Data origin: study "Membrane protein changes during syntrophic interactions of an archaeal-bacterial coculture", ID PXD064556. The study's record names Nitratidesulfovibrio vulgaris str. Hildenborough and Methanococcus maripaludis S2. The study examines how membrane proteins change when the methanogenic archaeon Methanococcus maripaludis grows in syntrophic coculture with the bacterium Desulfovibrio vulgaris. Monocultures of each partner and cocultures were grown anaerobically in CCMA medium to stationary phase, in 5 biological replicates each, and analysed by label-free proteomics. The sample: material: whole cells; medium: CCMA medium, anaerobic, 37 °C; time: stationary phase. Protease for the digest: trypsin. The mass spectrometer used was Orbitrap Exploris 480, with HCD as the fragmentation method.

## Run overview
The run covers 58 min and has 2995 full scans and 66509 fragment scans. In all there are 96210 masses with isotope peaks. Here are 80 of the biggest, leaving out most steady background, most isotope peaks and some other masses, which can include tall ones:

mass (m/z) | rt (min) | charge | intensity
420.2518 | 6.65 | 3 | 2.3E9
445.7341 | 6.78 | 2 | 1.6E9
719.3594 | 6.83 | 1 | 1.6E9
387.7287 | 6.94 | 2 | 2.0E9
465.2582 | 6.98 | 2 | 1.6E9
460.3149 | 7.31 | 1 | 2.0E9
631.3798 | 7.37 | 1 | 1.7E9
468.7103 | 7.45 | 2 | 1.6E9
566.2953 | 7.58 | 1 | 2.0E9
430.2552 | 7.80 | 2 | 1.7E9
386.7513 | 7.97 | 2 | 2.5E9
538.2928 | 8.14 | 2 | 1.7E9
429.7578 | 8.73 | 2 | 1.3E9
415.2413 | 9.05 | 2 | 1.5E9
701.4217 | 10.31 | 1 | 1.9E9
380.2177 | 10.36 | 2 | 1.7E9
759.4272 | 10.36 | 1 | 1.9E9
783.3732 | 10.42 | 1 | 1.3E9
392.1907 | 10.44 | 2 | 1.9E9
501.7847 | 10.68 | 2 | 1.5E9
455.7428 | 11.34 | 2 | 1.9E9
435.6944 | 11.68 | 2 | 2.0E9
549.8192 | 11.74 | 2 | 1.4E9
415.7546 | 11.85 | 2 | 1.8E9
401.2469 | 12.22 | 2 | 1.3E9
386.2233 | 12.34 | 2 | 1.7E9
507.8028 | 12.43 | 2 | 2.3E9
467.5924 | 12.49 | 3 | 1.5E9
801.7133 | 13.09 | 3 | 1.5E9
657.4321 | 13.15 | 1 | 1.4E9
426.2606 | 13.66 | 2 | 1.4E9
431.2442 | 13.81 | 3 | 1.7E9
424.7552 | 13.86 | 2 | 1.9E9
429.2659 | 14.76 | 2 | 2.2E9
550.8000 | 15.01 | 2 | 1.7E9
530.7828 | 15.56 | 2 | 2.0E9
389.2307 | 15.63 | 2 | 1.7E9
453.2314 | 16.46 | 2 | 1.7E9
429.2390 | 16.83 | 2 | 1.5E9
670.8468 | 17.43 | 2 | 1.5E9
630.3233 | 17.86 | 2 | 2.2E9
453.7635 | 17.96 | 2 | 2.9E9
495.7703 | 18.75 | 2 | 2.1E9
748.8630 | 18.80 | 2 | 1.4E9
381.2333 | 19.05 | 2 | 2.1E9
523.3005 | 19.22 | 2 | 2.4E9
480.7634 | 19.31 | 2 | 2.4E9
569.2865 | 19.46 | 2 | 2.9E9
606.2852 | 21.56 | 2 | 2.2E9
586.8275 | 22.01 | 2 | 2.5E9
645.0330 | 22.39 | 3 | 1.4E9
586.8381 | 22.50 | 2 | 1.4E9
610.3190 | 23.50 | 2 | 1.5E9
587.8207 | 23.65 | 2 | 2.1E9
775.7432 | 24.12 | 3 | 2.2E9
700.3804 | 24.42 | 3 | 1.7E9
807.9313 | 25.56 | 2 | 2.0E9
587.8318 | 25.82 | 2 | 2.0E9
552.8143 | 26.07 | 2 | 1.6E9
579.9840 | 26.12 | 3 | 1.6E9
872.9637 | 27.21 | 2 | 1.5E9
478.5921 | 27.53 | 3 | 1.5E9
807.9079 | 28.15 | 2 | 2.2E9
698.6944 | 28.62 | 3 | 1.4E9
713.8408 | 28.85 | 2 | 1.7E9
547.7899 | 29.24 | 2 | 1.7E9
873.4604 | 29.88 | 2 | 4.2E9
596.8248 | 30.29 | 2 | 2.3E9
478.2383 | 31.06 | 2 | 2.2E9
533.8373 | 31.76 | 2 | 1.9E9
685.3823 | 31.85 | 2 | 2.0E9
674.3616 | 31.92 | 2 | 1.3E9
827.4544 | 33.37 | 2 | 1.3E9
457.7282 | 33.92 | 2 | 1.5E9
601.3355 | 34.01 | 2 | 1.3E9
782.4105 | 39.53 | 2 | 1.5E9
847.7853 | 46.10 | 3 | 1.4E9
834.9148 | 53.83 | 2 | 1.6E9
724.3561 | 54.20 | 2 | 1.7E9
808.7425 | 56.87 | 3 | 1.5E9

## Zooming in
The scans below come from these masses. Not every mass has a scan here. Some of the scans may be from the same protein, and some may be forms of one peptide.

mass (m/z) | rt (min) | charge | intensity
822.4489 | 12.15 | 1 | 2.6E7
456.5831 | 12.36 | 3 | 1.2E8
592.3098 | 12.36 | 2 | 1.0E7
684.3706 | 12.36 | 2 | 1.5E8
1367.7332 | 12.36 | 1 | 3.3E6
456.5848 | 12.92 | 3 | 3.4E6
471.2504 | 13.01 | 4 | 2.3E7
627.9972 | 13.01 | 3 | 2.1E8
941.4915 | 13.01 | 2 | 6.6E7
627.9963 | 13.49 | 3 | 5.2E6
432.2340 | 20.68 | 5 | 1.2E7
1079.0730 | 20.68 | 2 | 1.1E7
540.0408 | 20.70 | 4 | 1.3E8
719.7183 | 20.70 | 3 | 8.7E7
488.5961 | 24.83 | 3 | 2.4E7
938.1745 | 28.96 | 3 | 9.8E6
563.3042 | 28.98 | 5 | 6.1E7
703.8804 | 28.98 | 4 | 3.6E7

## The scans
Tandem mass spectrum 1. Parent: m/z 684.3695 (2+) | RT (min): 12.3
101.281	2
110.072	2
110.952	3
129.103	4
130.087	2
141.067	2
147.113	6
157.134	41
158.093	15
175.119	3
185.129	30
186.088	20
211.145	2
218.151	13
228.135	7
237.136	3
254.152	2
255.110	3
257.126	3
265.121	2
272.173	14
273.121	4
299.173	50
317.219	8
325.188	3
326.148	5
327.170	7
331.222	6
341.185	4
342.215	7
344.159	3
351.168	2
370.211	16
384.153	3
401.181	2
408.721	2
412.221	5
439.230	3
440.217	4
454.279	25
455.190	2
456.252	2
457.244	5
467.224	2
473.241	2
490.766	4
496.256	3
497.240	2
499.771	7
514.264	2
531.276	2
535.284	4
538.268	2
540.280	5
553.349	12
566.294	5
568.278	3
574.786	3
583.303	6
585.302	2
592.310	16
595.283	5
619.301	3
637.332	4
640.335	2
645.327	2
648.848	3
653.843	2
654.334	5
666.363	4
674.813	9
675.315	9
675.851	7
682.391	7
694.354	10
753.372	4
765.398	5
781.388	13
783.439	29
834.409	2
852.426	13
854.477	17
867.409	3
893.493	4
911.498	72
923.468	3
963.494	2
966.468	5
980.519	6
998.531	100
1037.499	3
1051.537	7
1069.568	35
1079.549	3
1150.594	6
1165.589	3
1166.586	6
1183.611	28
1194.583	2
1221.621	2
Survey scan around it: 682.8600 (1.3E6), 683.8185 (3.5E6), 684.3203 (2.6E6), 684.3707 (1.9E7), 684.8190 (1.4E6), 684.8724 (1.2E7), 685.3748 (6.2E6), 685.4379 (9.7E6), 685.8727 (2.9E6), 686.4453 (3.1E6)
Annotation:
147.11  y1+ +K
218.15  y2+ +A
317.22  y3+ +V
454.28  y4+ +H
553.35  y5+ +V
682.39  y6+ +E
783.44  y7+ +T
854.48  y8+ +A
911.50  y9+ +G
456.25  y9++
998.53  y10+ +S
499.77  y10++
1069.57  y11+ +A
535.28  y11++
1183.61  y12+ +N
592.31  y12++
648.85  y13++ +L
185.13  b2+ +AL
299.17  b3+ +N
370.21  b4+ +A
457.24  b5+ +S
514.26  b6+ +G
585.30  b7+ +A
1150.59  b12+
1221.62  b13+ +A
129.10  y1-H2O+
130.09  y1-NH3+
893.49  y9-H2O+
980.52  y10-H2O+
490.77  y10-H2O++
1166.59  y12-NH3+
583.30  y12-H2O++
640.34  y13-NH3++
439.23  b5-H2O+
440.22  b5-NH3+
496.26  b6-H2O+
497.24  b6-NH3+
568.28  b7-NH3+
157.13  a2+
342.22  a4+
675.85  precursor-NH3++
158.09  internal NA-CO
186.09  internal NA
228.14  internal LN
237.14  internal VH
255.11  internal NAS-H2O
273.12  internal NAS
467.22  internal TEVH
110.07  imm H
Proposed sequence: ALNASGATEVHVAK [0.99]
Source protein: Glycolate oxidase, subunit GlcD (glcD, Q726S9, Nitratidesulfovibrio vulgaris)

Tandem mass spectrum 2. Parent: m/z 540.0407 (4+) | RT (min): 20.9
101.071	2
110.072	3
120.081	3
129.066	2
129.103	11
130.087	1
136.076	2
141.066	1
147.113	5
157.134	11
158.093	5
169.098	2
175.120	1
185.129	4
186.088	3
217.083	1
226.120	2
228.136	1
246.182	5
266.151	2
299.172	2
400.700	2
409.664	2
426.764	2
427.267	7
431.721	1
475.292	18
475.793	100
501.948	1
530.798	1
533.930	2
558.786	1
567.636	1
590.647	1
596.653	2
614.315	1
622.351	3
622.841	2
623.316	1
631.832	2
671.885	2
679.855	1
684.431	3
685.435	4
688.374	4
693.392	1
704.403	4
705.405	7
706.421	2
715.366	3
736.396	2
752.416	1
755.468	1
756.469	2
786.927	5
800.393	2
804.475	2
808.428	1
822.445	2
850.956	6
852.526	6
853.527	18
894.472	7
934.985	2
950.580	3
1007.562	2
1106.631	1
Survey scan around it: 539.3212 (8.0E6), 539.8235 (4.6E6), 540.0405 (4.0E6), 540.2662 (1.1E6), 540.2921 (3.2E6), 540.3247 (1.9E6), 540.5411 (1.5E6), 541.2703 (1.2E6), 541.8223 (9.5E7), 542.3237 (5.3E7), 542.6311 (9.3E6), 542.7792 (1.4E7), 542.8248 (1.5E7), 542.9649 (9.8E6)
Relative to scan 1, the neutral mass is about 789.41 Da heavier. The peaks in common include that scan's b2+, b3+ and y1+. Moved by the same mass, divided by the ion's charge: scan 1's y2+ to 1007.56 (y9+ here), y3+ to 1106.63 (y10+ here), y9++ to 850.96 (y16++ here), y10++ to 894.47 (y17++ here).
Annotation:
147.11  y1+ +K
622.35  y5+
693.39  y6+ +A
808.43  y7+ +D
1007.56  y9+ +AK
1106.63  y10+ +V
671.89  y12++ +VH
736.40  y13++ +E
786.93  y14++ +T
822.45  y15++ +A
850.96  y16++ +G
567.64  y16+++
894.47  y17++ +S
596.65  y17+++
185.13  b2+ +AL
299.17  b3+ +N
129.10  y1-H2O+
130.09  y1-NH3+
157.13  a2+
110.07  imm H
120.08  imm F
Proposed sequence: ALNASGATEVHVAKDAAEKFK [0.99]
Source protein: Glycolate oxidase, subunit GlcD (glcD, Q726S9, Nitratidesulfovibrio vulgaris)
Likely interfering peptide: GAPPAPLVEVK, 2+, precursor 539.32. Ions: b2+ 129.07, b3+ 226.12, y2+ 246.18, y6+ 684.43, y7+ 755.47, y8+ 852.53

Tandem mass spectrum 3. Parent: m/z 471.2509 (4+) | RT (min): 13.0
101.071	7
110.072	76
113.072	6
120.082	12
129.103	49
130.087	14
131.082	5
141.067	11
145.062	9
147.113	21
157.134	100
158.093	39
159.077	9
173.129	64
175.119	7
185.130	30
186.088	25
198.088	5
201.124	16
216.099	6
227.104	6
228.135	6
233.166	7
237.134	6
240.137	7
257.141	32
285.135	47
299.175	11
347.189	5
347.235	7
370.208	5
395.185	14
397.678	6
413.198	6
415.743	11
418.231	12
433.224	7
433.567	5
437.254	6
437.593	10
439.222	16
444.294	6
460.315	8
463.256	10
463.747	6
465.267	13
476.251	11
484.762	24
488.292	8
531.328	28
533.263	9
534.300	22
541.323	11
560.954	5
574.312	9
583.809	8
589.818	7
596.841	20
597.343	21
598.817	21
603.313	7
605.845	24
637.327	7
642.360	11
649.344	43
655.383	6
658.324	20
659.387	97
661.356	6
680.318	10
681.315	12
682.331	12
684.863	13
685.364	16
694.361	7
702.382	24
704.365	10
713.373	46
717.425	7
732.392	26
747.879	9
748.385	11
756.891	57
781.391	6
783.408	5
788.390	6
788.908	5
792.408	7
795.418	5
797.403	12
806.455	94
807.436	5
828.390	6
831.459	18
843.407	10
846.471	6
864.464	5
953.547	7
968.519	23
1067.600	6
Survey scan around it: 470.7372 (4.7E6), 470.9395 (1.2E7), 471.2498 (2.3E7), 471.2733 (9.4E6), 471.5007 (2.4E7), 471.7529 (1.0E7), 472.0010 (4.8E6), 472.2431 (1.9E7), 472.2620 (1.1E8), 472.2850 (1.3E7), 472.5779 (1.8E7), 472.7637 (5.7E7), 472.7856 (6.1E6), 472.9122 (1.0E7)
Compared with scan 2, this peptide measures about 275.16 Da lighter. The peaks in common include scan 2's b2+, b3+ and y1+. Shifted by that mass: scan 2's y5+ to 347.19 (y3+ here), y6+ to 418.23 (y4+ here), y7+ to 533.26 (y5+ here), y9+ to 732.39 (y7+ here), y10+ to 831.46 (y8+ here).
Annotation:
147.11  y1+ +K
347.19  y3+ +AE
418.23  y4+ +A
533.26  y5+ +D
661.36  y6+ +K
732.39  y7+ +A
831.46  y8+ +V
968.52  y9+ +H
484.76  y9++
1067.60  y10+ +V
534.30  y10++
598.82  y11++ +E
649.34  y12++ +T
684.86  y13++ +A
713.37  y14++ +G
756.89  y15++ +S
792.41  y16++ +A
185.13  b2+ +AL
299.18  b3+ +N
370.21  b4+ +A
129.10  y1-H2O+
130.09  y1-NH3+
476.25  y9-NH3++
589.82  y11-H2O++
704.37  y14-H2O++
747.88  y15-H2O++
748.39  y15-NH3++
783.41  y16-H2O++
157.13  a2+
198.09  internal ASG-H2O
216.10  internal ASG
110.07  imm H
685.36  y13++ isotope
Proposed sequence: ALNASGATEVHVAKDAAEK [0.99]
Source protein: Glycolate oxidase, subunit GlcD (glcD, Q726S9, Nitratidesulfovibrio vulgaris)

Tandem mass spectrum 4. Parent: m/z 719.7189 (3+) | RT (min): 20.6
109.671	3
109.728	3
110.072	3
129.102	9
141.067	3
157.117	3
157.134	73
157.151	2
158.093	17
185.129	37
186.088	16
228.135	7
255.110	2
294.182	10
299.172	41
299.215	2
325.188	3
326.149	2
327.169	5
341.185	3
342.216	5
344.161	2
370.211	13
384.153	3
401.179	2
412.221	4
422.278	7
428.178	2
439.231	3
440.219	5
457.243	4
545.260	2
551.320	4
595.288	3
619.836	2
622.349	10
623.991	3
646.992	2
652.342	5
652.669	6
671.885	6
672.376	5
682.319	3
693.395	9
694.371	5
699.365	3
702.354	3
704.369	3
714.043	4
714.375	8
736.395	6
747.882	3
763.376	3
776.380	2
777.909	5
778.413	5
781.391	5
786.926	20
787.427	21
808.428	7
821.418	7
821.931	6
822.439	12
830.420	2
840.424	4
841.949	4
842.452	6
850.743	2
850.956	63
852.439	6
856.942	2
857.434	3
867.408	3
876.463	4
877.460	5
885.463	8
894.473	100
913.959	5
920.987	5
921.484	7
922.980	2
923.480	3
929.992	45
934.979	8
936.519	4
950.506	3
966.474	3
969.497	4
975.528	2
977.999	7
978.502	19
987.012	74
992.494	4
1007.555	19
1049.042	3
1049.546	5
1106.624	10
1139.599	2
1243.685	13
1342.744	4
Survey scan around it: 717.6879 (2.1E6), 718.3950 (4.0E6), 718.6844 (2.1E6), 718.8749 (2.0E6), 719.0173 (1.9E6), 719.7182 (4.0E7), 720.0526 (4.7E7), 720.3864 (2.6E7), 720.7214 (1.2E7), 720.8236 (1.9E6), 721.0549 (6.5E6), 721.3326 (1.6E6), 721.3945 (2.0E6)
Same neutral mass as scan 2, in a different charge state and at about the same time. The peaks in common include scan 2's y9+, y10+, y12++, y13++, y14++, y15++, y16++ and y17++.
Annotation:
294.18  y2+ +FK
422.28  y3+ +K
551.32  y4+ +E
693.40  y6+ +AA
808.43  y7+ +D
936.52  y8+ +K
1007.56  y9+ +A
1106.62  y10+ +V
1243.69  y11+ +H
1342.74  y12+ +V
671.89  y12++
736.40  y13++ +E
786.93  y14++ +T
822.44  y15++ +A
850.96  y16++ +G
894.47  y17++ +S
929.99  y18++ +A
987.01  y19++ +N
185.13  b2+ +AL
299.17  b3+ +N
370.21  b4+ +A
457.24  b5+ +S
129.10  y1-H2O+
778.41  y14-NH3++
841.95  y16-H2O++
885.46  y17-H2O++
920.99  y18-H2O++
921.48  y18-NH3++
978.00  y19-H2O++
978.50  y19-NH3++
439.23  b5-H2O+
440.22  b5-NH3+
923.48  b19-H2O++
157.13  a2+
342.22  a4+
714.04  precursor-NH3+++
158.09  internal NA-CO
186.09  internal NA
228.14  internal LN
110.07  imm H
714.38  precursor-NH3+++ isotope
787.43  y14++ isotope
842.45  y16-H2O++ isotope
Proposed sequence: ALNASGATEVHVAKDAAEKFK [0.99]
Source protein: Glycolate oxidase, subunit GlcD (glcD, Q726S9, Nitratidesulfovibrio vulgaris)

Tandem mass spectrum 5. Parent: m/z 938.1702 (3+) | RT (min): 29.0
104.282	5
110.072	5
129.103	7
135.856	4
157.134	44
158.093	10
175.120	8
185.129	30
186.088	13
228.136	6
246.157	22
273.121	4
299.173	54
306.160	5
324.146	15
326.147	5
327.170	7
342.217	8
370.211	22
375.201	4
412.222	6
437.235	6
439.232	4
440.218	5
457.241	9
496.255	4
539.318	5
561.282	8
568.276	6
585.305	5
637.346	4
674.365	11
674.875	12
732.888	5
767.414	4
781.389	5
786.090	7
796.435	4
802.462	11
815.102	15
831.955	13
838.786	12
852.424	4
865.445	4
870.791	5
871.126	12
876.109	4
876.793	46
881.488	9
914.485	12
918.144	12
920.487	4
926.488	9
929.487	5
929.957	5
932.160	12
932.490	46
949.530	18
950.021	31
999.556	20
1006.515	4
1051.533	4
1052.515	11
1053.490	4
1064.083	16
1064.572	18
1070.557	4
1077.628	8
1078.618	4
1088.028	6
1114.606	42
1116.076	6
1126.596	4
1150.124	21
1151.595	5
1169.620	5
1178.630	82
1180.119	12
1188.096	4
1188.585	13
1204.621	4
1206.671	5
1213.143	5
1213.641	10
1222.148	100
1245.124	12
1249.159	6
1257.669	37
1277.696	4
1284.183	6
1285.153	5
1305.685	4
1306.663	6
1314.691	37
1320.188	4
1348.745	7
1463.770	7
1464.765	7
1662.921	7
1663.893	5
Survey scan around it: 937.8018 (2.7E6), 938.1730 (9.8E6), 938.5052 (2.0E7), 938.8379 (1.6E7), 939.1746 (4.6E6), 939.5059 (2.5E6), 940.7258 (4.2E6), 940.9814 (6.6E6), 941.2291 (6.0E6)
Compared with scan 4, this peptide measures about 655.35 Da heavier. Recurring here: that scan's b2+, b3+, b4+ and b5+. Shifted by that mass: scan 4's y2+ to 949.53 (y7+ here), y3+ to 1077.63 (y8+ here), y4+ to 1206.67 (y9+ here), y6+ to 1348.75 (y11+ here), y7+ to 1463.77 (y12+ here).
Annotation:
175.12  y1+ +R
246.16  y2+ +A
375.20  y3+ +E
561.28  y4+ +W
674.37  y5+ +L
802.46  y6+ +K
949.53  y7+ +F
1077.63  y8+ +K
539.32  y8++
1206.67  y9+ +E
1277.70  y10+ +A
1348.75  y11+ +A
674.88  y11++
1463.77  y12+ +D
796.44  y13++ +K
1662.92  y14+ +A
831.96  y14++
881.49  y15++ +V
950.02  y16++ +H
999.56  y17++ +V
1064.08  y18++ +E
1114.61  y19++ +T
1150.12  y20++ +A
1178.63  y21++ +G
1222.15  y22++ +S
1257.67  y23++ +A
838.79  y23+++
1314.69  y24++ +N
876.79  y24+++
914.49  y25+++ +L
185.13  b2+ +AL
299.17  b3+ +N
370.21  b4+ +A
457.24  b5+ +S
585.31  b7+ +GA
1051.53  b11+
1464.77  b15+
732.89  b15++
932.49  b19++
1284.18  b24++
158.09  y1-NH3+
1169.62  y21-H2O++
1213.14  y22-H2O++
1213.64  y22-NH3++
1249.16  y23-NH3++
1305.69  y24-H2O++
439.23  b5-H2O+
440.22  b5-NH3+
496.26  b6-H2O+
568.28  b7-NH3+
157.13  a2+
342.22  a4+
932.16  precursor-H2O+++
186.09  internal NA
228.14  internal LN
273.12  internal NAS
110.07  imm H
Proposed sequence: ALNASGATEVHVAKDAAEKFKLWEAR [0.99]
Source protein: Glycolate oxidase, subunit GlcD (glcD, Q726S9, Nitratidesulfovibrio vulgaris)

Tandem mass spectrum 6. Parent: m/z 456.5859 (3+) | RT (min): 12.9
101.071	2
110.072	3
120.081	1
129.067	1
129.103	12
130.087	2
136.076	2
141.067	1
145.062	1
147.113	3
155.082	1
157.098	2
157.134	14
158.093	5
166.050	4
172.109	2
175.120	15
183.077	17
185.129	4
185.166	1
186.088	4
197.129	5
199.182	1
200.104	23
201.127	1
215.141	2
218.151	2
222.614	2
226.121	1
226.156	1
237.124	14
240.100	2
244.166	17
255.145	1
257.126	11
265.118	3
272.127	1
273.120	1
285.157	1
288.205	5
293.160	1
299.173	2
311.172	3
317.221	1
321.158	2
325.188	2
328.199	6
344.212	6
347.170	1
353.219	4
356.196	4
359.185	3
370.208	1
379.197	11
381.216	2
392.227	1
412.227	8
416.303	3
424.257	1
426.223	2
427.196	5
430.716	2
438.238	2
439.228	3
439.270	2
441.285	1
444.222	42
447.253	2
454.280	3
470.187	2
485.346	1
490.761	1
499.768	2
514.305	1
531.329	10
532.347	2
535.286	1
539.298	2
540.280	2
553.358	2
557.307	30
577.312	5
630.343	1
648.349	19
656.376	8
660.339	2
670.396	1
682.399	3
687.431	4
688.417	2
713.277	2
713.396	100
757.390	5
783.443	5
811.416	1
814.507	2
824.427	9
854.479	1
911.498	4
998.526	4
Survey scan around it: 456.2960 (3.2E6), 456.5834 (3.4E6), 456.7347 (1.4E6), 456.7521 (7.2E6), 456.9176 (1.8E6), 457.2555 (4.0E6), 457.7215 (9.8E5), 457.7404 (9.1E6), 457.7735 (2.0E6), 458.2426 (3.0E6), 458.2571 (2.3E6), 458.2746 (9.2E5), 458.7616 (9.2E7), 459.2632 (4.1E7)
Same neutral mass as scan 1, at another charge. Shared peaks include scan 1's y4+, y6+, y7+, y8+, y9+, y10+, y10++ and y11++.
Annotation:
147.11  y1+ +K
218.15  y2+ +A
317.22  y3+ +V
454.28  y4+ +H
682.40  y6+ +EV
783.44  y7+ +T
392.23  y7++
854.48  y8+ +A
911.50  y9+ +G
998.53  y10+ +S
499.77  y10++
535.29  y11++ +A
185.13  b2+ +AL
299.17  b3+ +N
370.21  b4+ +A
129.10  y1-H2O+
130.09  y1-NH3+
201.13  y2-NH3+
447.25  y9-H2O++
490.76  y10-H2O++
439.23  b5-H2O+
157.13  a2+
110.07  imm H
Proposed sequence: ALNASGATEVHVAK [0.90]
Source protein: Glycolate oxidase, subunit GlcD (glcD, Q726S9, Nitratidesulfovibrio vulgaris)
Likely interfering peptide: AQGVLPGDR, 2+, precursor 456.75. Ions: y1+ 175.12, b2+ 200.10, b3+ 257.13, y3+ 347.17, b4+ 356.20, y4+ 444.22, y5+ 557.31, y6+ 656.38, y7+ 713.40

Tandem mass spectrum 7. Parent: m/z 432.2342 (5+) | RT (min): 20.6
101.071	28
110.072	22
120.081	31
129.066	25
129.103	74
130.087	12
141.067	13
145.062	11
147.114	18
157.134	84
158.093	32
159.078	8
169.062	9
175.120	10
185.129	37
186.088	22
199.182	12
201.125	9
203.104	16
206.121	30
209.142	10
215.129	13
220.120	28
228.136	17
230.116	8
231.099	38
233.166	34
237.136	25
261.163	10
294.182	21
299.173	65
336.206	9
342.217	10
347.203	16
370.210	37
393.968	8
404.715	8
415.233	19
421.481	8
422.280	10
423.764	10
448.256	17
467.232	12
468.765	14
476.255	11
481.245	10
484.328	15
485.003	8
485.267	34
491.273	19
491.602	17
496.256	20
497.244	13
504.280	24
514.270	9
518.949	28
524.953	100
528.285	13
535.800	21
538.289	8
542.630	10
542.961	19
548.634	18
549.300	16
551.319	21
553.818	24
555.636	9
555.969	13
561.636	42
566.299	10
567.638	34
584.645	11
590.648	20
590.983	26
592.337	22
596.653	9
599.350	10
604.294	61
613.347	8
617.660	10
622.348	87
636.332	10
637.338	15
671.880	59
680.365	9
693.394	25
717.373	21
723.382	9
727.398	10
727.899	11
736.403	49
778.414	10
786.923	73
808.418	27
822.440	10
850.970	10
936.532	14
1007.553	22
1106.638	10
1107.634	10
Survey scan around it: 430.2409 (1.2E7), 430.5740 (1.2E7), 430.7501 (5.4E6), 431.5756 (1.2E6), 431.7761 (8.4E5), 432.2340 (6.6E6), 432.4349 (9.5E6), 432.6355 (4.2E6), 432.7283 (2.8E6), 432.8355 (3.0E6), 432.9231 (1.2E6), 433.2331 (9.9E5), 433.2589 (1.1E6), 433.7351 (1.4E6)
Same neutral mass as scan 4, at another charge and at about the same time. The peaks in common include scan 4's y7+, y8+, y9+, y10+, y12++, y13++, y14++ and y15++.
Annotation:
147.11  y1+ +K
294.18  y2+ +F
422.28  y3+ +K
551.32  y4+ +E
622.35  y5+ +A
693.39  y6+ +A
347.20  y6++
808.42  y7+ +D
404.72  y7++
936.53  y8+ +K
468.77  y8++
1007.55  y9+ +A
504.28  y9++
1106.64  y10+ +V
553.82  y10++
415.23  y11+++ +H
671.88  y12++ +V
448.26  y12+++
736.40  y13++ +E
491.27  y13+++
786.92  y14++ +T
524.95  y14+++
822.44  y15++ +A
548.63  y15+++
567.64  y16+++ +G
596.65  y17+++ +S
185.13  b2+ +AL
299.17  b3+ +N
370.21  b4+ +A
514.27  b6+ +SG
129.10  y1-H2O+
130.09  y1-NH3+
613.35  y11-H2O++
727.40  y13-H2O++
727.90  y13-NH3++
778.41  y14-NH3++
496.26  b6-H2O+
497.24  b6-NH3+
157.13  a2+
342.22  a4+
101.07  internal GA-CO
129.07  internal GA
141.07  internal AS-H2O
145.06  internal SG
158.09  internal NA-CO
159.08  internal AS
186.09  internal NA
203.10  internal TE-CO
209.14  internal VH-CO
228.14  internal LN
230.12  internal GAT
231.10  internal TE
237.14  internal VH
336.21  internal VHV
476.26  internal AEKF
110.07  imm H
120.08  imm F
1107.63  y10+ isotope
Proposed sequence: ALNASGATEVHVAKDAAEKFK [0.99]
Source protein: Glycolate oxidase, subunit GlcD (glcD, Q726S9, Nitratidesulfovibrio vulgaris)

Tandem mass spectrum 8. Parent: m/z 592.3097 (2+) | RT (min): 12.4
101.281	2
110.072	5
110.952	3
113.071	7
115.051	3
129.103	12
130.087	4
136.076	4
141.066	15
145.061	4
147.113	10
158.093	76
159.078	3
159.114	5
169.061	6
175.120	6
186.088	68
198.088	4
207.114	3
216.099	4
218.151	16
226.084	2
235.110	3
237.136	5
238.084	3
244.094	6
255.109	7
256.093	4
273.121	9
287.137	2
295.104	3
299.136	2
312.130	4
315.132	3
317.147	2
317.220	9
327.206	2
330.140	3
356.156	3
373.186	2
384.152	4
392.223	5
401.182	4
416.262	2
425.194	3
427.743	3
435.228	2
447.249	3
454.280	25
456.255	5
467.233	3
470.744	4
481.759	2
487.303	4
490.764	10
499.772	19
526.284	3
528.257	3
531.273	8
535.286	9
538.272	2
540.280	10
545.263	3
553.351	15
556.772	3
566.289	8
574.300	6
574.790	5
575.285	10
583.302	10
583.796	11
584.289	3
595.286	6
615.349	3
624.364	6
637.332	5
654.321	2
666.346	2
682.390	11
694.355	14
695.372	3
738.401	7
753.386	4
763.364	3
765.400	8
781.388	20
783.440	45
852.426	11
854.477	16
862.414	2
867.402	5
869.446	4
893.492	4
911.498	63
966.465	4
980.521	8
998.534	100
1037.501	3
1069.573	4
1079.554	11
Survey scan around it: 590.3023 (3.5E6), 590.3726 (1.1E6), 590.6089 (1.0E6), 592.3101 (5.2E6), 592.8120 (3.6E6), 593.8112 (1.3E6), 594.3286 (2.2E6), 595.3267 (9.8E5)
Relative to scan 1, the neutral mass is about 184.12 Da lighter. The two peak together, so the shorter may have broken off the longer in the ion source. Shared peaks include that scan's y7+, y8+, y9+, y9++, y10+, y10++, y11+ and y11++. Moved by the same mass: scan 1's b4+ to 186.09 (b2+ here), b5+ to 273.12 (b3+ here), b6+ to 330.14 (b4+ here), b7+ to 401.18 (b5+ here), b12+ to 966.47 (b10+ here).
Annotation:
147.11  y1+ +K
218.15  y2+ +A
317.22  y3+ +V
454.28  y4+ +H
553.35  y5+ +V
682.39  y6+ +E
783.44  y7+ +T
392.22  y7++
854.48  y8+ +A
427.74  y8++
911.50  y9+ +G
456.26  y9++
998.53  y10+ +S
499.77  y10++
1069.57  y11+ +A
535.29  y11++
186.09  b2+ +NA
273.12  b3+ +S
330.14  b4+ +G
401.18  b5+ +A
867.40  b9+
966.47  b10+ +V
1037.50  b11+ +A
129.10  y1-H2O+
130.09  y1-NH3+
893.49  y9-H2O+
447.25  y9-H2O++
980.52  y10-H2O+
490.76  y10-H2O++
526.28  y11-H2O++
169.06  b2-NH3+
255.11  b3-H2O+
256.09  b3-NH3+
312.13  b4-H2O+
384.15  b5-NH3+
425.19  b9-H2O++
158.09  a2+
373.19  a5+
583.30  precursor-H2O++
583.80  precursor-NH3++
141.07  internal AS-H2O
145.06  internal SG
159.08  internal AS
198.09  internal ASG-H2O
216.10  internal ASG
237.14  internal VH
287.14  internal ASGA
317.15  internal SGAT
110.07  imm H
Proposed sequence: NASGATEVHVAK [0.99]
Source protein: Glycolate oxidase, subunit GlcD (glcD, Q726S9, Nitratidesulfovibrio vulgaris)

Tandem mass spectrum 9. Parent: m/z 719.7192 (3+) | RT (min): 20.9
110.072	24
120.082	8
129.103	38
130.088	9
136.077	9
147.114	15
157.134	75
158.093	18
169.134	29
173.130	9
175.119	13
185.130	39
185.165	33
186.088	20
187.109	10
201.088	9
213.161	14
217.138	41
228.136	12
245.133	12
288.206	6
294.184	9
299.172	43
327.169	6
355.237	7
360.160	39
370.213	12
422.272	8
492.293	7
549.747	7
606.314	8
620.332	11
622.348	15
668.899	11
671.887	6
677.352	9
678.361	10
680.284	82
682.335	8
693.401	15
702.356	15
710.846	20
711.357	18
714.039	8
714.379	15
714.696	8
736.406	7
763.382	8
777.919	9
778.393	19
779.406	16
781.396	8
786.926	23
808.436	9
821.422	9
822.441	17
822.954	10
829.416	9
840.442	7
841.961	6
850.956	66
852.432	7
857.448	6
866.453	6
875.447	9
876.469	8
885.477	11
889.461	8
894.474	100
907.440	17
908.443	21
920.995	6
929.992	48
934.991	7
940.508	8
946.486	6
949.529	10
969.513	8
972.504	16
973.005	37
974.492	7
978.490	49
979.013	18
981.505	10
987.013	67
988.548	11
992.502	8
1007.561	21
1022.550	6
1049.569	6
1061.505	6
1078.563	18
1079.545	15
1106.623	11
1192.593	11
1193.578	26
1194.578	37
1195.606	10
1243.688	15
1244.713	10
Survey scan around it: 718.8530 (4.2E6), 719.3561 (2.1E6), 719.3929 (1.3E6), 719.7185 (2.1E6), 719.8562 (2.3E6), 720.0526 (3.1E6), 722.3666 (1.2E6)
Same precursor as scan 4 and at about the same time. The peaks in common include scan 4's y12++, y13++, y14++, y15++, y16++, y17++, y18++ and y19++.
Annotation:
147.11  y1+ +K
294.18  y2+ +F
422.27  y3+ +K
622.35  y5+ +AE
693.40  y6+ +A
808.44  y7+ +D
1007.56  y9+ +AK
1106.62  y10+ +V
1243.69  y11+ +H
671.89  y12++ +V
736.41  y13++ +E
786.93  y14++ +T
822.44  y15++ +A
850.96  y16++ +G
894.47  y17++ +S
929.99  y18++ +A
620.33  y18+++
987.01  y19++ +N
185.13  b2+ +AL
299.17  b3+ +N
370.21  b4+ +A
129.10  y1-H2O+
130.09  y1-NH3+
777.92  y14-H2O++
841.96  y16-H2O++
885.48  y17-H2O++
921.00  y18-H2O++
978.49  y19-NH3++
157.13  a2+
714.04  precursor-NH3+++
158.09  internal NA-CO
186.09  internal NA
201.09  internal AE
228.14  internal LN
110.07  imm H
120.08  imm F
714.38  precursor-NH3+++ isotope
Proposed sequence: ALNASGATEVHVAKDAAEKFK [0.99]
Source protein: Glycolate oxidase, subunit GlcD (glcD, Q726S9, Nitratidesulfovibrio vulgaris)
Likely interfering peptide: LMDVAETADATATK, 2+, precursor 718.85. Ions: b2+ 245.13, b3+ 360.16, y6+ 606.31, y7+ 677.35, y8+ 778.39, y9+ 907.44

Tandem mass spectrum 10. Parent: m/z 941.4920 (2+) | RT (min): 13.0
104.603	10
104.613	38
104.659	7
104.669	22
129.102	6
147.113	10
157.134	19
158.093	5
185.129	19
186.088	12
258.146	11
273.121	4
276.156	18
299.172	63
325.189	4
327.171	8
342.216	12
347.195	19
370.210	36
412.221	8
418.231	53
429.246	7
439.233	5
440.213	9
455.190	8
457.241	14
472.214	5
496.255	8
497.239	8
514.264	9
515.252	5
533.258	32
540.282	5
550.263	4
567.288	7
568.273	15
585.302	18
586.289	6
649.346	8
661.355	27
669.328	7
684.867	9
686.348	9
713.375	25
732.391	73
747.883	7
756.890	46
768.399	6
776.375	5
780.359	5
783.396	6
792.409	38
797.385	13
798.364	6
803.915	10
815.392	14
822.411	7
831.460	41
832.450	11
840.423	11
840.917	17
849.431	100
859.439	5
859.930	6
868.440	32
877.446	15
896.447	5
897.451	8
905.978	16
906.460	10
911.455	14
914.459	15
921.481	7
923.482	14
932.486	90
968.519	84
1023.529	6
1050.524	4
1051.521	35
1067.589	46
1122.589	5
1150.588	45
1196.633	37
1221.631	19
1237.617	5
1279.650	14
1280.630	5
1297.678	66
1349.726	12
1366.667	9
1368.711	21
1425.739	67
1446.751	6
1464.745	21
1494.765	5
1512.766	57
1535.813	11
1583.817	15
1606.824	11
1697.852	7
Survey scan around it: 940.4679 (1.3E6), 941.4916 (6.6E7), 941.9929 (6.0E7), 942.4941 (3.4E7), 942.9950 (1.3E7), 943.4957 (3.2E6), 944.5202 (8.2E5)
The same neutral mass as scan 3, at another charge and at about the same time. Recurring here: that scan's y8+, y9+, y10+, y12++, y13++, y14++, y15++ and y16++.
Annotation:
147.11  y1+ +K
276.16  y2+ +E
347.20  y3+ +A
418.23  y4+ +A
533.26  y5+ +D
661.36  y6+ +K
732.39  y7+ +A
831.46  y8+ +V
968.52  y9+ +H
1067.59  y10+ +V
1196.63  y11+ +E
1297.68  y12+ +T
649.35  y12++
1368.71  y13+ +A
684.87  y13++
1425.74  y14+ +G
713.38  y14++
1512.77  y15+ +S
756.89  y15++
1583.82  y16+ +A
792.41  y16++
1697.85  y17+ +N
849.43  y17++
905.98  y18++ +L
185.13  b2+ +AL
299.17  b3+ +N
370.21  b4+ +A
457.24  b5+ +S
514.26  b6+ +G
585.30  b7+ +A
686.35  b8+ +T
815.39  b9+ +E
914.46  b10+ +V
1051.52  b11+ +H
1150.59  b12+ +V
1221.63  b13+ +A
1349.73  b14+ +K
1464.75  b15+ +D
768.40  b16++ +A
1606.82  b17+ +A
803.92  b17++
868.44  b18++ +E
129.10  y1-H2O+
258.15  y2-H2O+
515.25  y5-H2O+
1494.77  y15-H2O+
747.88  y15-H2O++
783.40  y16-H2O++
840.42  y17-H2O++
840.92  y17-NH3++
897.45  y18-NH3++
439.23  b5-H2O+
440.21  b5-NH3+
496.26  b6-H2O+
497.24  b6-NH3+
567.29  b7-H2O+
568.27  b7-NH3+
669.33  b8-NH3+
797.39  b9-H2O+
798.36  b9-NH3+
896.45  b10-H2O+
1446.75  b15-H2O+
859.44  b18-H2O++
859.93  b18-NH3++
157.13  a2+
342.22  a4+
429.25  a5+
1023.53  a11+
1122.59  a12+
932.49  precursor-H2O++
158.09  internal NA-CO
186.09  internal NA
273.12  internal NAS
Proposed sequence: ALNASGATEVHVAKDAAEK [0.99]
Source protein: Glycolate oxidase, subunit GlcD (glcD, Q726S9, Nitratidesulfovibrio vulgaris)

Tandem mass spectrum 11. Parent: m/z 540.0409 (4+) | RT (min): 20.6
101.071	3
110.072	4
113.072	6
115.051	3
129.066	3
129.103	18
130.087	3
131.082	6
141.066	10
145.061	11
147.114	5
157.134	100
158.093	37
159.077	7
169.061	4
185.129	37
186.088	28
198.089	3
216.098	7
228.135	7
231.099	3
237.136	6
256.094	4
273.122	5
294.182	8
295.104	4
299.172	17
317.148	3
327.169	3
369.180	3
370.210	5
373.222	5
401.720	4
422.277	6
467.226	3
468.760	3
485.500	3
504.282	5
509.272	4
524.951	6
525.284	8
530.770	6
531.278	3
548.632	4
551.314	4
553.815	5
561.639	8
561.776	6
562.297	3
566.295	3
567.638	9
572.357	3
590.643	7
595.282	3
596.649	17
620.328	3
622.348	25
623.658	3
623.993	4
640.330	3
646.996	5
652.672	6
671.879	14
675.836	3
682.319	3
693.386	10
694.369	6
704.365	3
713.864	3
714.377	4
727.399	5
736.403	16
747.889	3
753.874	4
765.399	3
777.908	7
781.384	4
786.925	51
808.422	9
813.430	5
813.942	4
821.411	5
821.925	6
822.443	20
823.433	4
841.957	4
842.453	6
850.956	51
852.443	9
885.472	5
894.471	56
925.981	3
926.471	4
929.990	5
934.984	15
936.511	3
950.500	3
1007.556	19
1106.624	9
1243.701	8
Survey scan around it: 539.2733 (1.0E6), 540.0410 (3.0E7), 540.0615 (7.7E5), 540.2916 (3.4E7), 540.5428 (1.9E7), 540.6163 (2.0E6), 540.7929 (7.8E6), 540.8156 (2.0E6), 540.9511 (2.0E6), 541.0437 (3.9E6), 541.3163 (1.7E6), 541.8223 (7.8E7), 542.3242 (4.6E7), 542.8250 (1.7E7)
The same neutral mass as scan 7, at another charge and at about the same time. Recurring here: scan 7's y12++, y13++, y14++, y14+++, y15++, y15+++, y16+++ and y17+++.
Annotation:
147.11  y1+ +K
294.18  y2+ +F
422.28  y3+ +K
551.31  y4+ +E
808.42  y7+ +DAA
936.51  y8+ +K
468.76  y8++
1007.56  y9+ +A
504.28  y9++
1106.62  y10+ +V
553.82  y10++
671.88  y12++ +VH
736.40  y13++ +E
786.93  y14++ +T
524.95  y14+++
822.44  y15++ +A
548.63  y15+++
850.96  y16++ +G
567.64  y16+++
894.47  y17++ +S
596.65  y17+++
929.99  y18++ +A
620.33  y18+++
185.13  b2+ +AL
299.17  b3+ +N
370.21  b4+ +A
129.10  y1-H2O+
130.09  y1-NH3+
727.40  y13-H2O++
813.43  y15-H2O++
841.96  y16-H2O++
885.47  y17-H2O++
157.13  a2+
101.07  internal GA-CO
129.07  internal GA
131.08  internal AS-CO
141.07  internal AS-H2O
145.06  internal SG
158.09  internal NA-CO
159.08  internal AS
186.09  internal NA
198.09  internal ASG-H2O
216.10  internal ASG
228.14  internal LN
231.10  internal TE
237.14  internal VH
273.12  internal NAS
317.15  internal SGAT
467.23  internal TEVH
110.07  imm H
525.28  y14+++ isotope
842.45  y16-H2O++ isotope
Proposed sequence: ALNASGATEVHVAKDAAEKFK [0.99]
Source protein: Glycolate oxidase, subunit GlcD (glcD, Q726S9, Nitratidesulfovibrio vulgaris)

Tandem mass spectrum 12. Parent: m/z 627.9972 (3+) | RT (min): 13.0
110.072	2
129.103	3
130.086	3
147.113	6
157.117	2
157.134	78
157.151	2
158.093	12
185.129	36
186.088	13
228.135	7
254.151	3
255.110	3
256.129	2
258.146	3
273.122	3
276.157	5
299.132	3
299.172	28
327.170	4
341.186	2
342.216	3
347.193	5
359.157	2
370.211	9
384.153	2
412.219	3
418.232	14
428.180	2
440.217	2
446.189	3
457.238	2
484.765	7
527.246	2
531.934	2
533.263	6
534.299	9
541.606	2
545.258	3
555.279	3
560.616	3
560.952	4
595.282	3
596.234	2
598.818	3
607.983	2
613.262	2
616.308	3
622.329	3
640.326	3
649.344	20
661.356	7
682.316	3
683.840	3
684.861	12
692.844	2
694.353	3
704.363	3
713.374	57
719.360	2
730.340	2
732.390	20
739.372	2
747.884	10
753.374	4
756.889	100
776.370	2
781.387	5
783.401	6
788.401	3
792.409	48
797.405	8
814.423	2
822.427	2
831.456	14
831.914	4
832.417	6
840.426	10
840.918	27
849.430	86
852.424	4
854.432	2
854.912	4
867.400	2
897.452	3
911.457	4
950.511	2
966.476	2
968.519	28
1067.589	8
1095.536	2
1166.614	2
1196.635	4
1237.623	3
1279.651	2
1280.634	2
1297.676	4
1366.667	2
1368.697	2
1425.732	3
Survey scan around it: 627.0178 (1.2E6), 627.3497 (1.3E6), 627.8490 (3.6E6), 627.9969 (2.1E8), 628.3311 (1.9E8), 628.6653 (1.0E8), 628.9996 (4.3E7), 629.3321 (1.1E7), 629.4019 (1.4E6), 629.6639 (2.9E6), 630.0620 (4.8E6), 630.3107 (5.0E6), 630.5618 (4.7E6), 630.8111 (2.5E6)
The same neutral mass as scan 10, at another charge and at about the same time. The peaks in common include that scan's y12+, y12++, y13++, y14+, y14++, y15++, y16++ and y17++.
Annotation:
147.11  y1+ +K
276.16  y2+ +E
347.19  y3+ +A
418.23  y4+ +A
533.26  y5+ +D
661.36  y6+ +K
732.39  y7+ +A
831.46  y8+ +V
968.52  y9+ +H
484.77  y9++
1067.59  y10+ +V
534.30  y10++
1196.64  y11+ +E
598.82  y11++
1297.68  y12+ +T
649.34  y12++
684.86  y13++ +A
1425.73  y14+ +G
713.37  y14++
756.89  y15++ +S
792.41  y16++ +A
849.43  y17++ +N
185.13  b2+ +AL
299.17  b3+ +N
370.21  b4+ +A
457.24  b5+ +S
129.10  y1-H2O+
130.09  y1-NH3+
258.15  y2-H2O+
814.42  y8-NH3+
950.51  y9-H2O+
1279.65  y12-H2O+
704.36  y14-H2O++
747.88  y15-H2O++
783.40  y16-H2O++
840.43  y17-H2O++
840.92  y17-NH3++
897.45  y18-NH3++
440.22  b5-NH3+
157.13  a2+
342.22  a4+
622.33  precursor-NH3+++
158.09  internal NA-CO
186.09  internal NA
228.14  internal LN
255.11  internal NAS-H2O
273.12  internal NAS
359.16  internal GATE
110.07  imm H
Proposed sequence: ALNASGATEVHVAKDAAEK [0.99]
Source protein: Glycolate oxidase, subunit GlcD (glcD, Q726S9, Nitratidesulfovibrio vulgaris)

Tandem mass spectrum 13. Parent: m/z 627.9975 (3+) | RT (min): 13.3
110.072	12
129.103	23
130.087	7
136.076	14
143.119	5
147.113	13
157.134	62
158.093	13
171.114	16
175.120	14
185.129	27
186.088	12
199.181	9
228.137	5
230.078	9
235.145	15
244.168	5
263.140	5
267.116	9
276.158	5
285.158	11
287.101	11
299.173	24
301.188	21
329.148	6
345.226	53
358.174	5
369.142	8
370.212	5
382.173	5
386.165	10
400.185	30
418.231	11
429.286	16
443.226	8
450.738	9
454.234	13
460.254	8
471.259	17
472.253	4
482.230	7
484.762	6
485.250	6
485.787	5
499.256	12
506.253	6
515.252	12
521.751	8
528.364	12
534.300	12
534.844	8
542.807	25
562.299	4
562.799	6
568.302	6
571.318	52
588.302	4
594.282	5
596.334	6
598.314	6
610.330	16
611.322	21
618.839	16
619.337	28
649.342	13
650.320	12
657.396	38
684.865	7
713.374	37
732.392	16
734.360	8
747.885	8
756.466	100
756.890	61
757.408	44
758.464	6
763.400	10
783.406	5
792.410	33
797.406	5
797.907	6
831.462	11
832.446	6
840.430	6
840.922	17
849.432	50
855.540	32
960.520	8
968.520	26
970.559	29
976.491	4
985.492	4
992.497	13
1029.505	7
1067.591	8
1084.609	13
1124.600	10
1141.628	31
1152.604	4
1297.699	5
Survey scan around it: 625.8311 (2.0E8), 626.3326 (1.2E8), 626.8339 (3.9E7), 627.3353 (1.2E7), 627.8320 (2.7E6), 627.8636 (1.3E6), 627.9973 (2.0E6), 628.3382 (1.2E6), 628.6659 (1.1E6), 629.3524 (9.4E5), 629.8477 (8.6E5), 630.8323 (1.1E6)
Same precursor as scan 12 and at about the same time. Recurring here: that scan's y10+, y10++, y12++, y13++, y14++, y15++, y16++ and y17++.
Annotation:
147.11  y1+ +K
276.16  y2+ +E
418.23  y4+ +AA
732.39  y7+ +AKD
831.46  y8+ +V
968.52  y9+ +H
484.76  y9++
1067.59  y10+ +V
534.30  y10++
649.34  y12++ +TE
684.87  y13++ +A
713.37  y14++ +G
756.89  y15++ +S
792.41  y16++ +A
849.43  y17++ +N
185.13  b2+ +AL
299.17  b3+ +N
370.21  b4+ +A
611.32  b13++
129.10  y1-H2O+
130.09  y1-NH3+
515.25  y5-H2O+
747.89  y15-H2O++
783.41  y16-H2O++
840.43  y17-H2O++
840.92  y17-NH3++
157.13  a2+
110.07  imm H
Proposed sequence: ALNASGATEVHVAKDAAEK [0.99]
Source protein: Glycolate oxidase, subunit GlcD (glcD, Q726S9, Nitratidesulfovibrio vulgaris)
Likely interfering peptide: IGNDVVEVKGPK, 2+, precursor 627.86. Ions: b2+ 171.11, y2+ 244.17, b3+ 285.16, y3+ 301.19, b4+ 400.19, y4+ 429.29, b5+ 499.26, y6+ 657.40, y7+ 756.47, y8+ 855.54, y9+ 970.56, y10+ 1084.61, y11+ 1141.63

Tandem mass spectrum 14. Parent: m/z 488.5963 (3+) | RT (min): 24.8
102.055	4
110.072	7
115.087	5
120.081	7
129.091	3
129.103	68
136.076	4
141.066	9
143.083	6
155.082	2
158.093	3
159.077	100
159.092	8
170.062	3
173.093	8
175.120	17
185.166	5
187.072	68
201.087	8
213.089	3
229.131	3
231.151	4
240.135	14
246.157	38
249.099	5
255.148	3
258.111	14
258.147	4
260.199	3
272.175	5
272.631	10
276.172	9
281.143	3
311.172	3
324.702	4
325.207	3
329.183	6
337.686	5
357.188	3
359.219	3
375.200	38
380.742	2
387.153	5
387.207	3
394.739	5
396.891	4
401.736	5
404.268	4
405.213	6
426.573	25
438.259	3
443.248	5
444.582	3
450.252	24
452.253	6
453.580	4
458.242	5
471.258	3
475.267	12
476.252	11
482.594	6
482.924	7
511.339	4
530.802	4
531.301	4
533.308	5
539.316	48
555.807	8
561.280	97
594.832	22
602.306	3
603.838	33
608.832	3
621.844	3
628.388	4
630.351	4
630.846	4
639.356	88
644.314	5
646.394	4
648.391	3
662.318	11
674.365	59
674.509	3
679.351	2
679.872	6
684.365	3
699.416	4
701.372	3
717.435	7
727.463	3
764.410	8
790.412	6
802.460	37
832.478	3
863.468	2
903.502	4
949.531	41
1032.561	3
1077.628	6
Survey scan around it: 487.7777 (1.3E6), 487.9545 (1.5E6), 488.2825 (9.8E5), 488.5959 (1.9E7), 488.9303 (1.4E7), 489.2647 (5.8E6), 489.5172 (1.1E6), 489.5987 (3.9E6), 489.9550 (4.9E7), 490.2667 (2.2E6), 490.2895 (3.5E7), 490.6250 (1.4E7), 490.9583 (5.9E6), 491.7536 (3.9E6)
Compared with scan 5, this peptide measures about 1348.72 Da lighter. Recurring here: scan 5's y2+, y3+, y4+, y5+, y6+, y7+, y8+ and y8++.
Annotation:
175.12  y1+ +R
246.16  y2+ +A
375.20  y3+ +E
561.28  y4+ +W
281.14  y4++
674.37  y5+ +L
337.69  y5++
802.46  y6+ +K
401.74  y6++
949.53  y7+ +F
475.27  y7++
1077.63  y8+ +K
539.32  y8++
603.84  y9++ +E
639.36  y10++ +A
426.57  y10+++
450.25  y11+++ +A
187.07  b2+ +DA
258.11  b3+ +A
387.15  b4+ +E
662.32  b6+ +KF
790.41  b7+ +K
903.50  b8+ +L
452.25  b8++
158.09  y1-NH3+
229.13  y2-NH3+
357.19  y3-H2O+
272.63  y4-NH3++
530.80  y8-NH3++
594.83  y9-H2O++
630.35  y10-H2O++
630.85  y10-NH3++
443.25  b8-H2O++
159.08  a2+
482.59  precursor-H2O+++
482.92  precursor-NH3+++
115.09  internal AA-CO
143.08  internal AA
173.09  internal AE-CO
201.09  internal AE
240.14  internal EK-H2O
258.15  internal EK
276.17  internal KF
311.17  internal AEK-H2O
329.18  internal AEK
387.21  internal EKF-H2O
404.27  internal KFK
405.21  internal EKF
476.25  internal AEKF
533.31  internal EKFK
102.06  imm E
120.08  imm F
159.09  imm W
531.30  y8-NH3++ isotope
Proposed sequence: DAAEKFKLWEAR [0.99]
Source protein: Glycolate oxidase, subunit GlcD (glcD, Q726S9, Nitratidesulfovibrio vulgaris)

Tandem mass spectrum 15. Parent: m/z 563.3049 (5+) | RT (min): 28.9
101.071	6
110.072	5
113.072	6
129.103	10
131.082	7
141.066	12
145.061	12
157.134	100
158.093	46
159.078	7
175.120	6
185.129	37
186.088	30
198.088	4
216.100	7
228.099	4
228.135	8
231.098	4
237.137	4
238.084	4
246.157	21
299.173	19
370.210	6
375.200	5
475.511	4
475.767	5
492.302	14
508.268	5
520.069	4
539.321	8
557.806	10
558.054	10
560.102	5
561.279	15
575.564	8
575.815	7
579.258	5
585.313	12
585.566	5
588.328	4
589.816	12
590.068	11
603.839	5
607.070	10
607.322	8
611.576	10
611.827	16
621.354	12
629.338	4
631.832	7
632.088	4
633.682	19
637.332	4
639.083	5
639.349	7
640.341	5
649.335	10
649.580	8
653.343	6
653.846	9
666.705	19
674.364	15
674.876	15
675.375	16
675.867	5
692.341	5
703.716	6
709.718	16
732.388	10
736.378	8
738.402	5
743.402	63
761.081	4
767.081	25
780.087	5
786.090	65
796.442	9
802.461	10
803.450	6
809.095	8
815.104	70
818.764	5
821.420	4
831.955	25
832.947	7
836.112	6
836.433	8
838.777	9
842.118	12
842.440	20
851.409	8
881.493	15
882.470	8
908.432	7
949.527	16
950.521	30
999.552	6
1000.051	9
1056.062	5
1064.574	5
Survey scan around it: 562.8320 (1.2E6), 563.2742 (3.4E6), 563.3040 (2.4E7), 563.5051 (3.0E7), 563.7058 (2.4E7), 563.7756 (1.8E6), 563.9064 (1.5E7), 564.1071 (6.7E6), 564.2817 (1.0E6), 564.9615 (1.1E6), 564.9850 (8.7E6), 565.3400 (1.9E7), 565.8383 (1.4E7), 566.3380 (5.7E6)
The same neutral mass as scan 5, in a different charge state and at about the same time. Shared peaks include scan 5's y7+, y8++, y11++, y13++, y14++, y15++, y17++ and y23+++.
Annotation:
175.12  y1+ +R
246.16  y2+ +A
375.20  y3+ +E
561.28  y4+ +W
674.36  y5+ +L
802.46  y6+ +K
949.53  y7+ +F
539.32  y8++ +K
603.84  y9++ +E
674.88  y11++ +AA
732.39  y12++ +D
796.44  y13++ +K
831.96  y14++ +A
881.49  y15++ +V
633.68  y16+++ +H
999.55  y17++ +V
666.71  y17+++
709.72  y18+++ +E
743.40  y19+++ +T
767.08  y20+++ +A
786.09  y21+++ +G
815.10  y22+++ +S
838.78  y23+++ +A
185.13  b2+ +AL
299.17  b3+ +N
370.21  b4+ +A
158.09  y1-NH3+
157.13  a2+
131.08  internal AS-CO
141.07  internal AS-H2O
145.06  internal SG
159.08  internal AS
186.09  internal NA
198.09  internal ASG-H2O
216.10  internal ASG
228.14  internal LN
231.10  internal TE
237.14  internal VH
110.07  imm H
675.38  y11++ isotope
1000.05  y17++ isotope
Proposed sequence: ALNASGATEVHVAKDAAEKFKLWEAR [0.99]
Source protein: Glycolate oxidase, subunit GlcD (glcD, Q726S9, Nitratidesulfovibrio vulgaris)

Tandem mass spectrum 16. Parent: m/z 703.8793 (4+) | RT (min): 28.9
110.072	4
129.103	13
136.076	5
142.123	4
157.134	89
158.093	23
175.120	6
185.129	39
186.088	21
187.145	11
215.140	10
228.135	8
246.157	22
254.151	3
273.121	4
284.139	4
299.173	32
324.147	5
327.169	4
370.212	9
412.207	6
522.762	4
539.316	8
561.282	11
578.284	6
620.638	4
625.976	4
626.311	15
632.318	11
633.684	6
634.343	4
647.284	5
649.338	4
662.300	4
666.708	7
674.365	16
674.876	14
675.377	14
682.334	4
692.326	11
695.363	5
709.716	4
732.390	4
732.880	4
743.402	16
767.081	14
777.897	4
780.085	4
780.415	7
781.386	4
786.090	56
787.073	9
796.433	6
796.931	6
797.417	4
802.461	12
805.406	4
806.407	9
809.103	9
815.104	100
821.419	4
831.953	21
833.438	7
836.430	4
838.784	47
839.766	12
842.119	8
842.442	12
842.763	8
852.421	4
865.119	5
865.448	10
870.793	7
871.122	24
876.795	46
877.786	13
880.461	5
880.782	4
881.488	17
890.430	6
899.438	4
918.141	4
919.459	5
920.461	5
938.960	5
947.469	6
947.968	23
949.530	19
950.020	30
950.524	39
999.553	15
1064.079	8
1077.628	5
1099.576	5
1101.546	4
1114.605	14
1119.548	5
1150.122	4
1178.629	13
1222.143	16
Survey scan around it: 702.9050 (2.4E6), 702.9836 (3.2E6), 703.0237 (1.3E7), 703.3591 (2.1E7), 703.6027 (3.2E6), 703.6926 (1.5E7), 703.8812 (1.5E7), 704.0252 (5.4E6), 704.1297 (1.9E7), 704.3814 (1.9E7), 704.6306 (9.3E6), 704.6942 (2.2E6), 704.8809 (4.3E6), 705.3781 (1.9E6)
Same neutral mass as scan 15, in a different charge state and at about the same time. Shared peaks include scan 15's y17++, y17+++, y18+++, y19+++, y20+++, y21+++, y22+++ and y23+++.
Annotation:
175.12  y1+ +R
246.16  y2+ +A
561.28  y4+ +WE
674.37  y5+ +L
802.46  y6+ +K
949.53  y7+ +F
1077.63  y8+ +K
539.32  y8++
674.88  y11++ +AAE
732.39  y12++ +D
796.43  y13++ +K
831.95  y14++ +A
881.49  y15++ +V
950.02  y16++ +H
633.68  y16+++
999.55  y17++ +V
666.71  y17+++
1064.08  y18++ +E
709.72  y18+++
1114.61  y19++ +T
743.40  y19+++
1150.12  y20++ +A
767.08  y20+++
1178.63  y21++ +G
786.09  y21+++
1222.14  y22++ +S
815.10  y22+++
838.78  y23+++ +A
876.80  y24+++ +N
185.13  b2+ +AL
299.17  b3+ +N
370.21  b4+ +A
732.88  b15++
158.09  y1-NH3+
157.13  a2+
186.09  internal NA
228.14  internal LN
273.12  internal NAS
110.07  imm H
675.38  y11++ isotope
796.93  y13++ isotope
950.52  y16++ isotope
Proposed sequence: ALNASGATEVHVAKDAAEKFKLWEAR [0.99]
Source protein: Glycolate oxidase, subunit GlcD (glcD, Q726S9, Nitratidesulfovibrio vulgaris)

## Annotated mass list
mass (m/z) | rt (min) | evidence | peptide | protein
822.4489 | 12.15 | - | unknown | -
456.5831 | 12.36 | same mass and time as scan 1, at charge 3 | ALNASGATEVHVAK | glcD
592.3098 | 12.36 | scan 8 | NASGATEVHVAK | glcD
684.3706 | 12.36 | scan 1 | ALNASGATEVHVAK | glcD
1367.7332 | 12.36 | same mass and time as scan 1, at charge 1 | ALNASGATEVHVAK | glcD
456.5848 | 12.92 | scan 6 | ALNASGATEVHVAK | glcD
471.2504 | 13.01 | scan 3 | ALNASGATEVHVAKDAAEK | glcD
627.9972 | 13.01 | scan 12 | ALNASGATEVHVAKDAAEK | glcD
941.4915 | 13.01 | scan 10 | ALNASGATEVHVAKDAAEK | glcD
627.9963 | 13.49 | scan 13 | ALNASGATEVHVAKDAAEK | glcD
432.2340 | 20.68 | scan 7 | ALNASGATEVHVAKDAAEKFK | glcD
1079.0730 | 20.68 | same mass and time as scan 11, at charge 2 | ALNASGATEVHVAKDAAEKFK | glcD
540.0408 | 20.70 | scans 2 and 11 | ALNASGATEVHVAKDAAEKFK | glcD
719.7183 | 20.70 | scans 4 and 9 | ALNASGATEVHVAKDAAEKFK | glcD
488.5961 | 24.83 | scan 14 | DAAEKFKLWEAR | glcD
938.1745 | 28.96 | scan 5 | ALNASGATEVHVAKDAAEKFKLWEAR | glcD
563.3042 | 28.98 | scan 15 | ALNASGATEVHVAKDAAEKFKLWEAR | glcD
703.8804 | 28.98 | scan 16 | ALNASGATEVHVAKDAAEKFKLWEAR | glcD

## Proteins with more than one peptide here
- Scans 1, 2, 3, 4, 5, 6, 7, 8, 9, 10, 11, 12, 13, 14, 15 and 16: 6 peptides of Glycolate oxidase, subunit GlcD (glcD, Q726S9, Nitratidesulfovibrio vulgaris). These scans cover residues 299-324 of its 461 residues.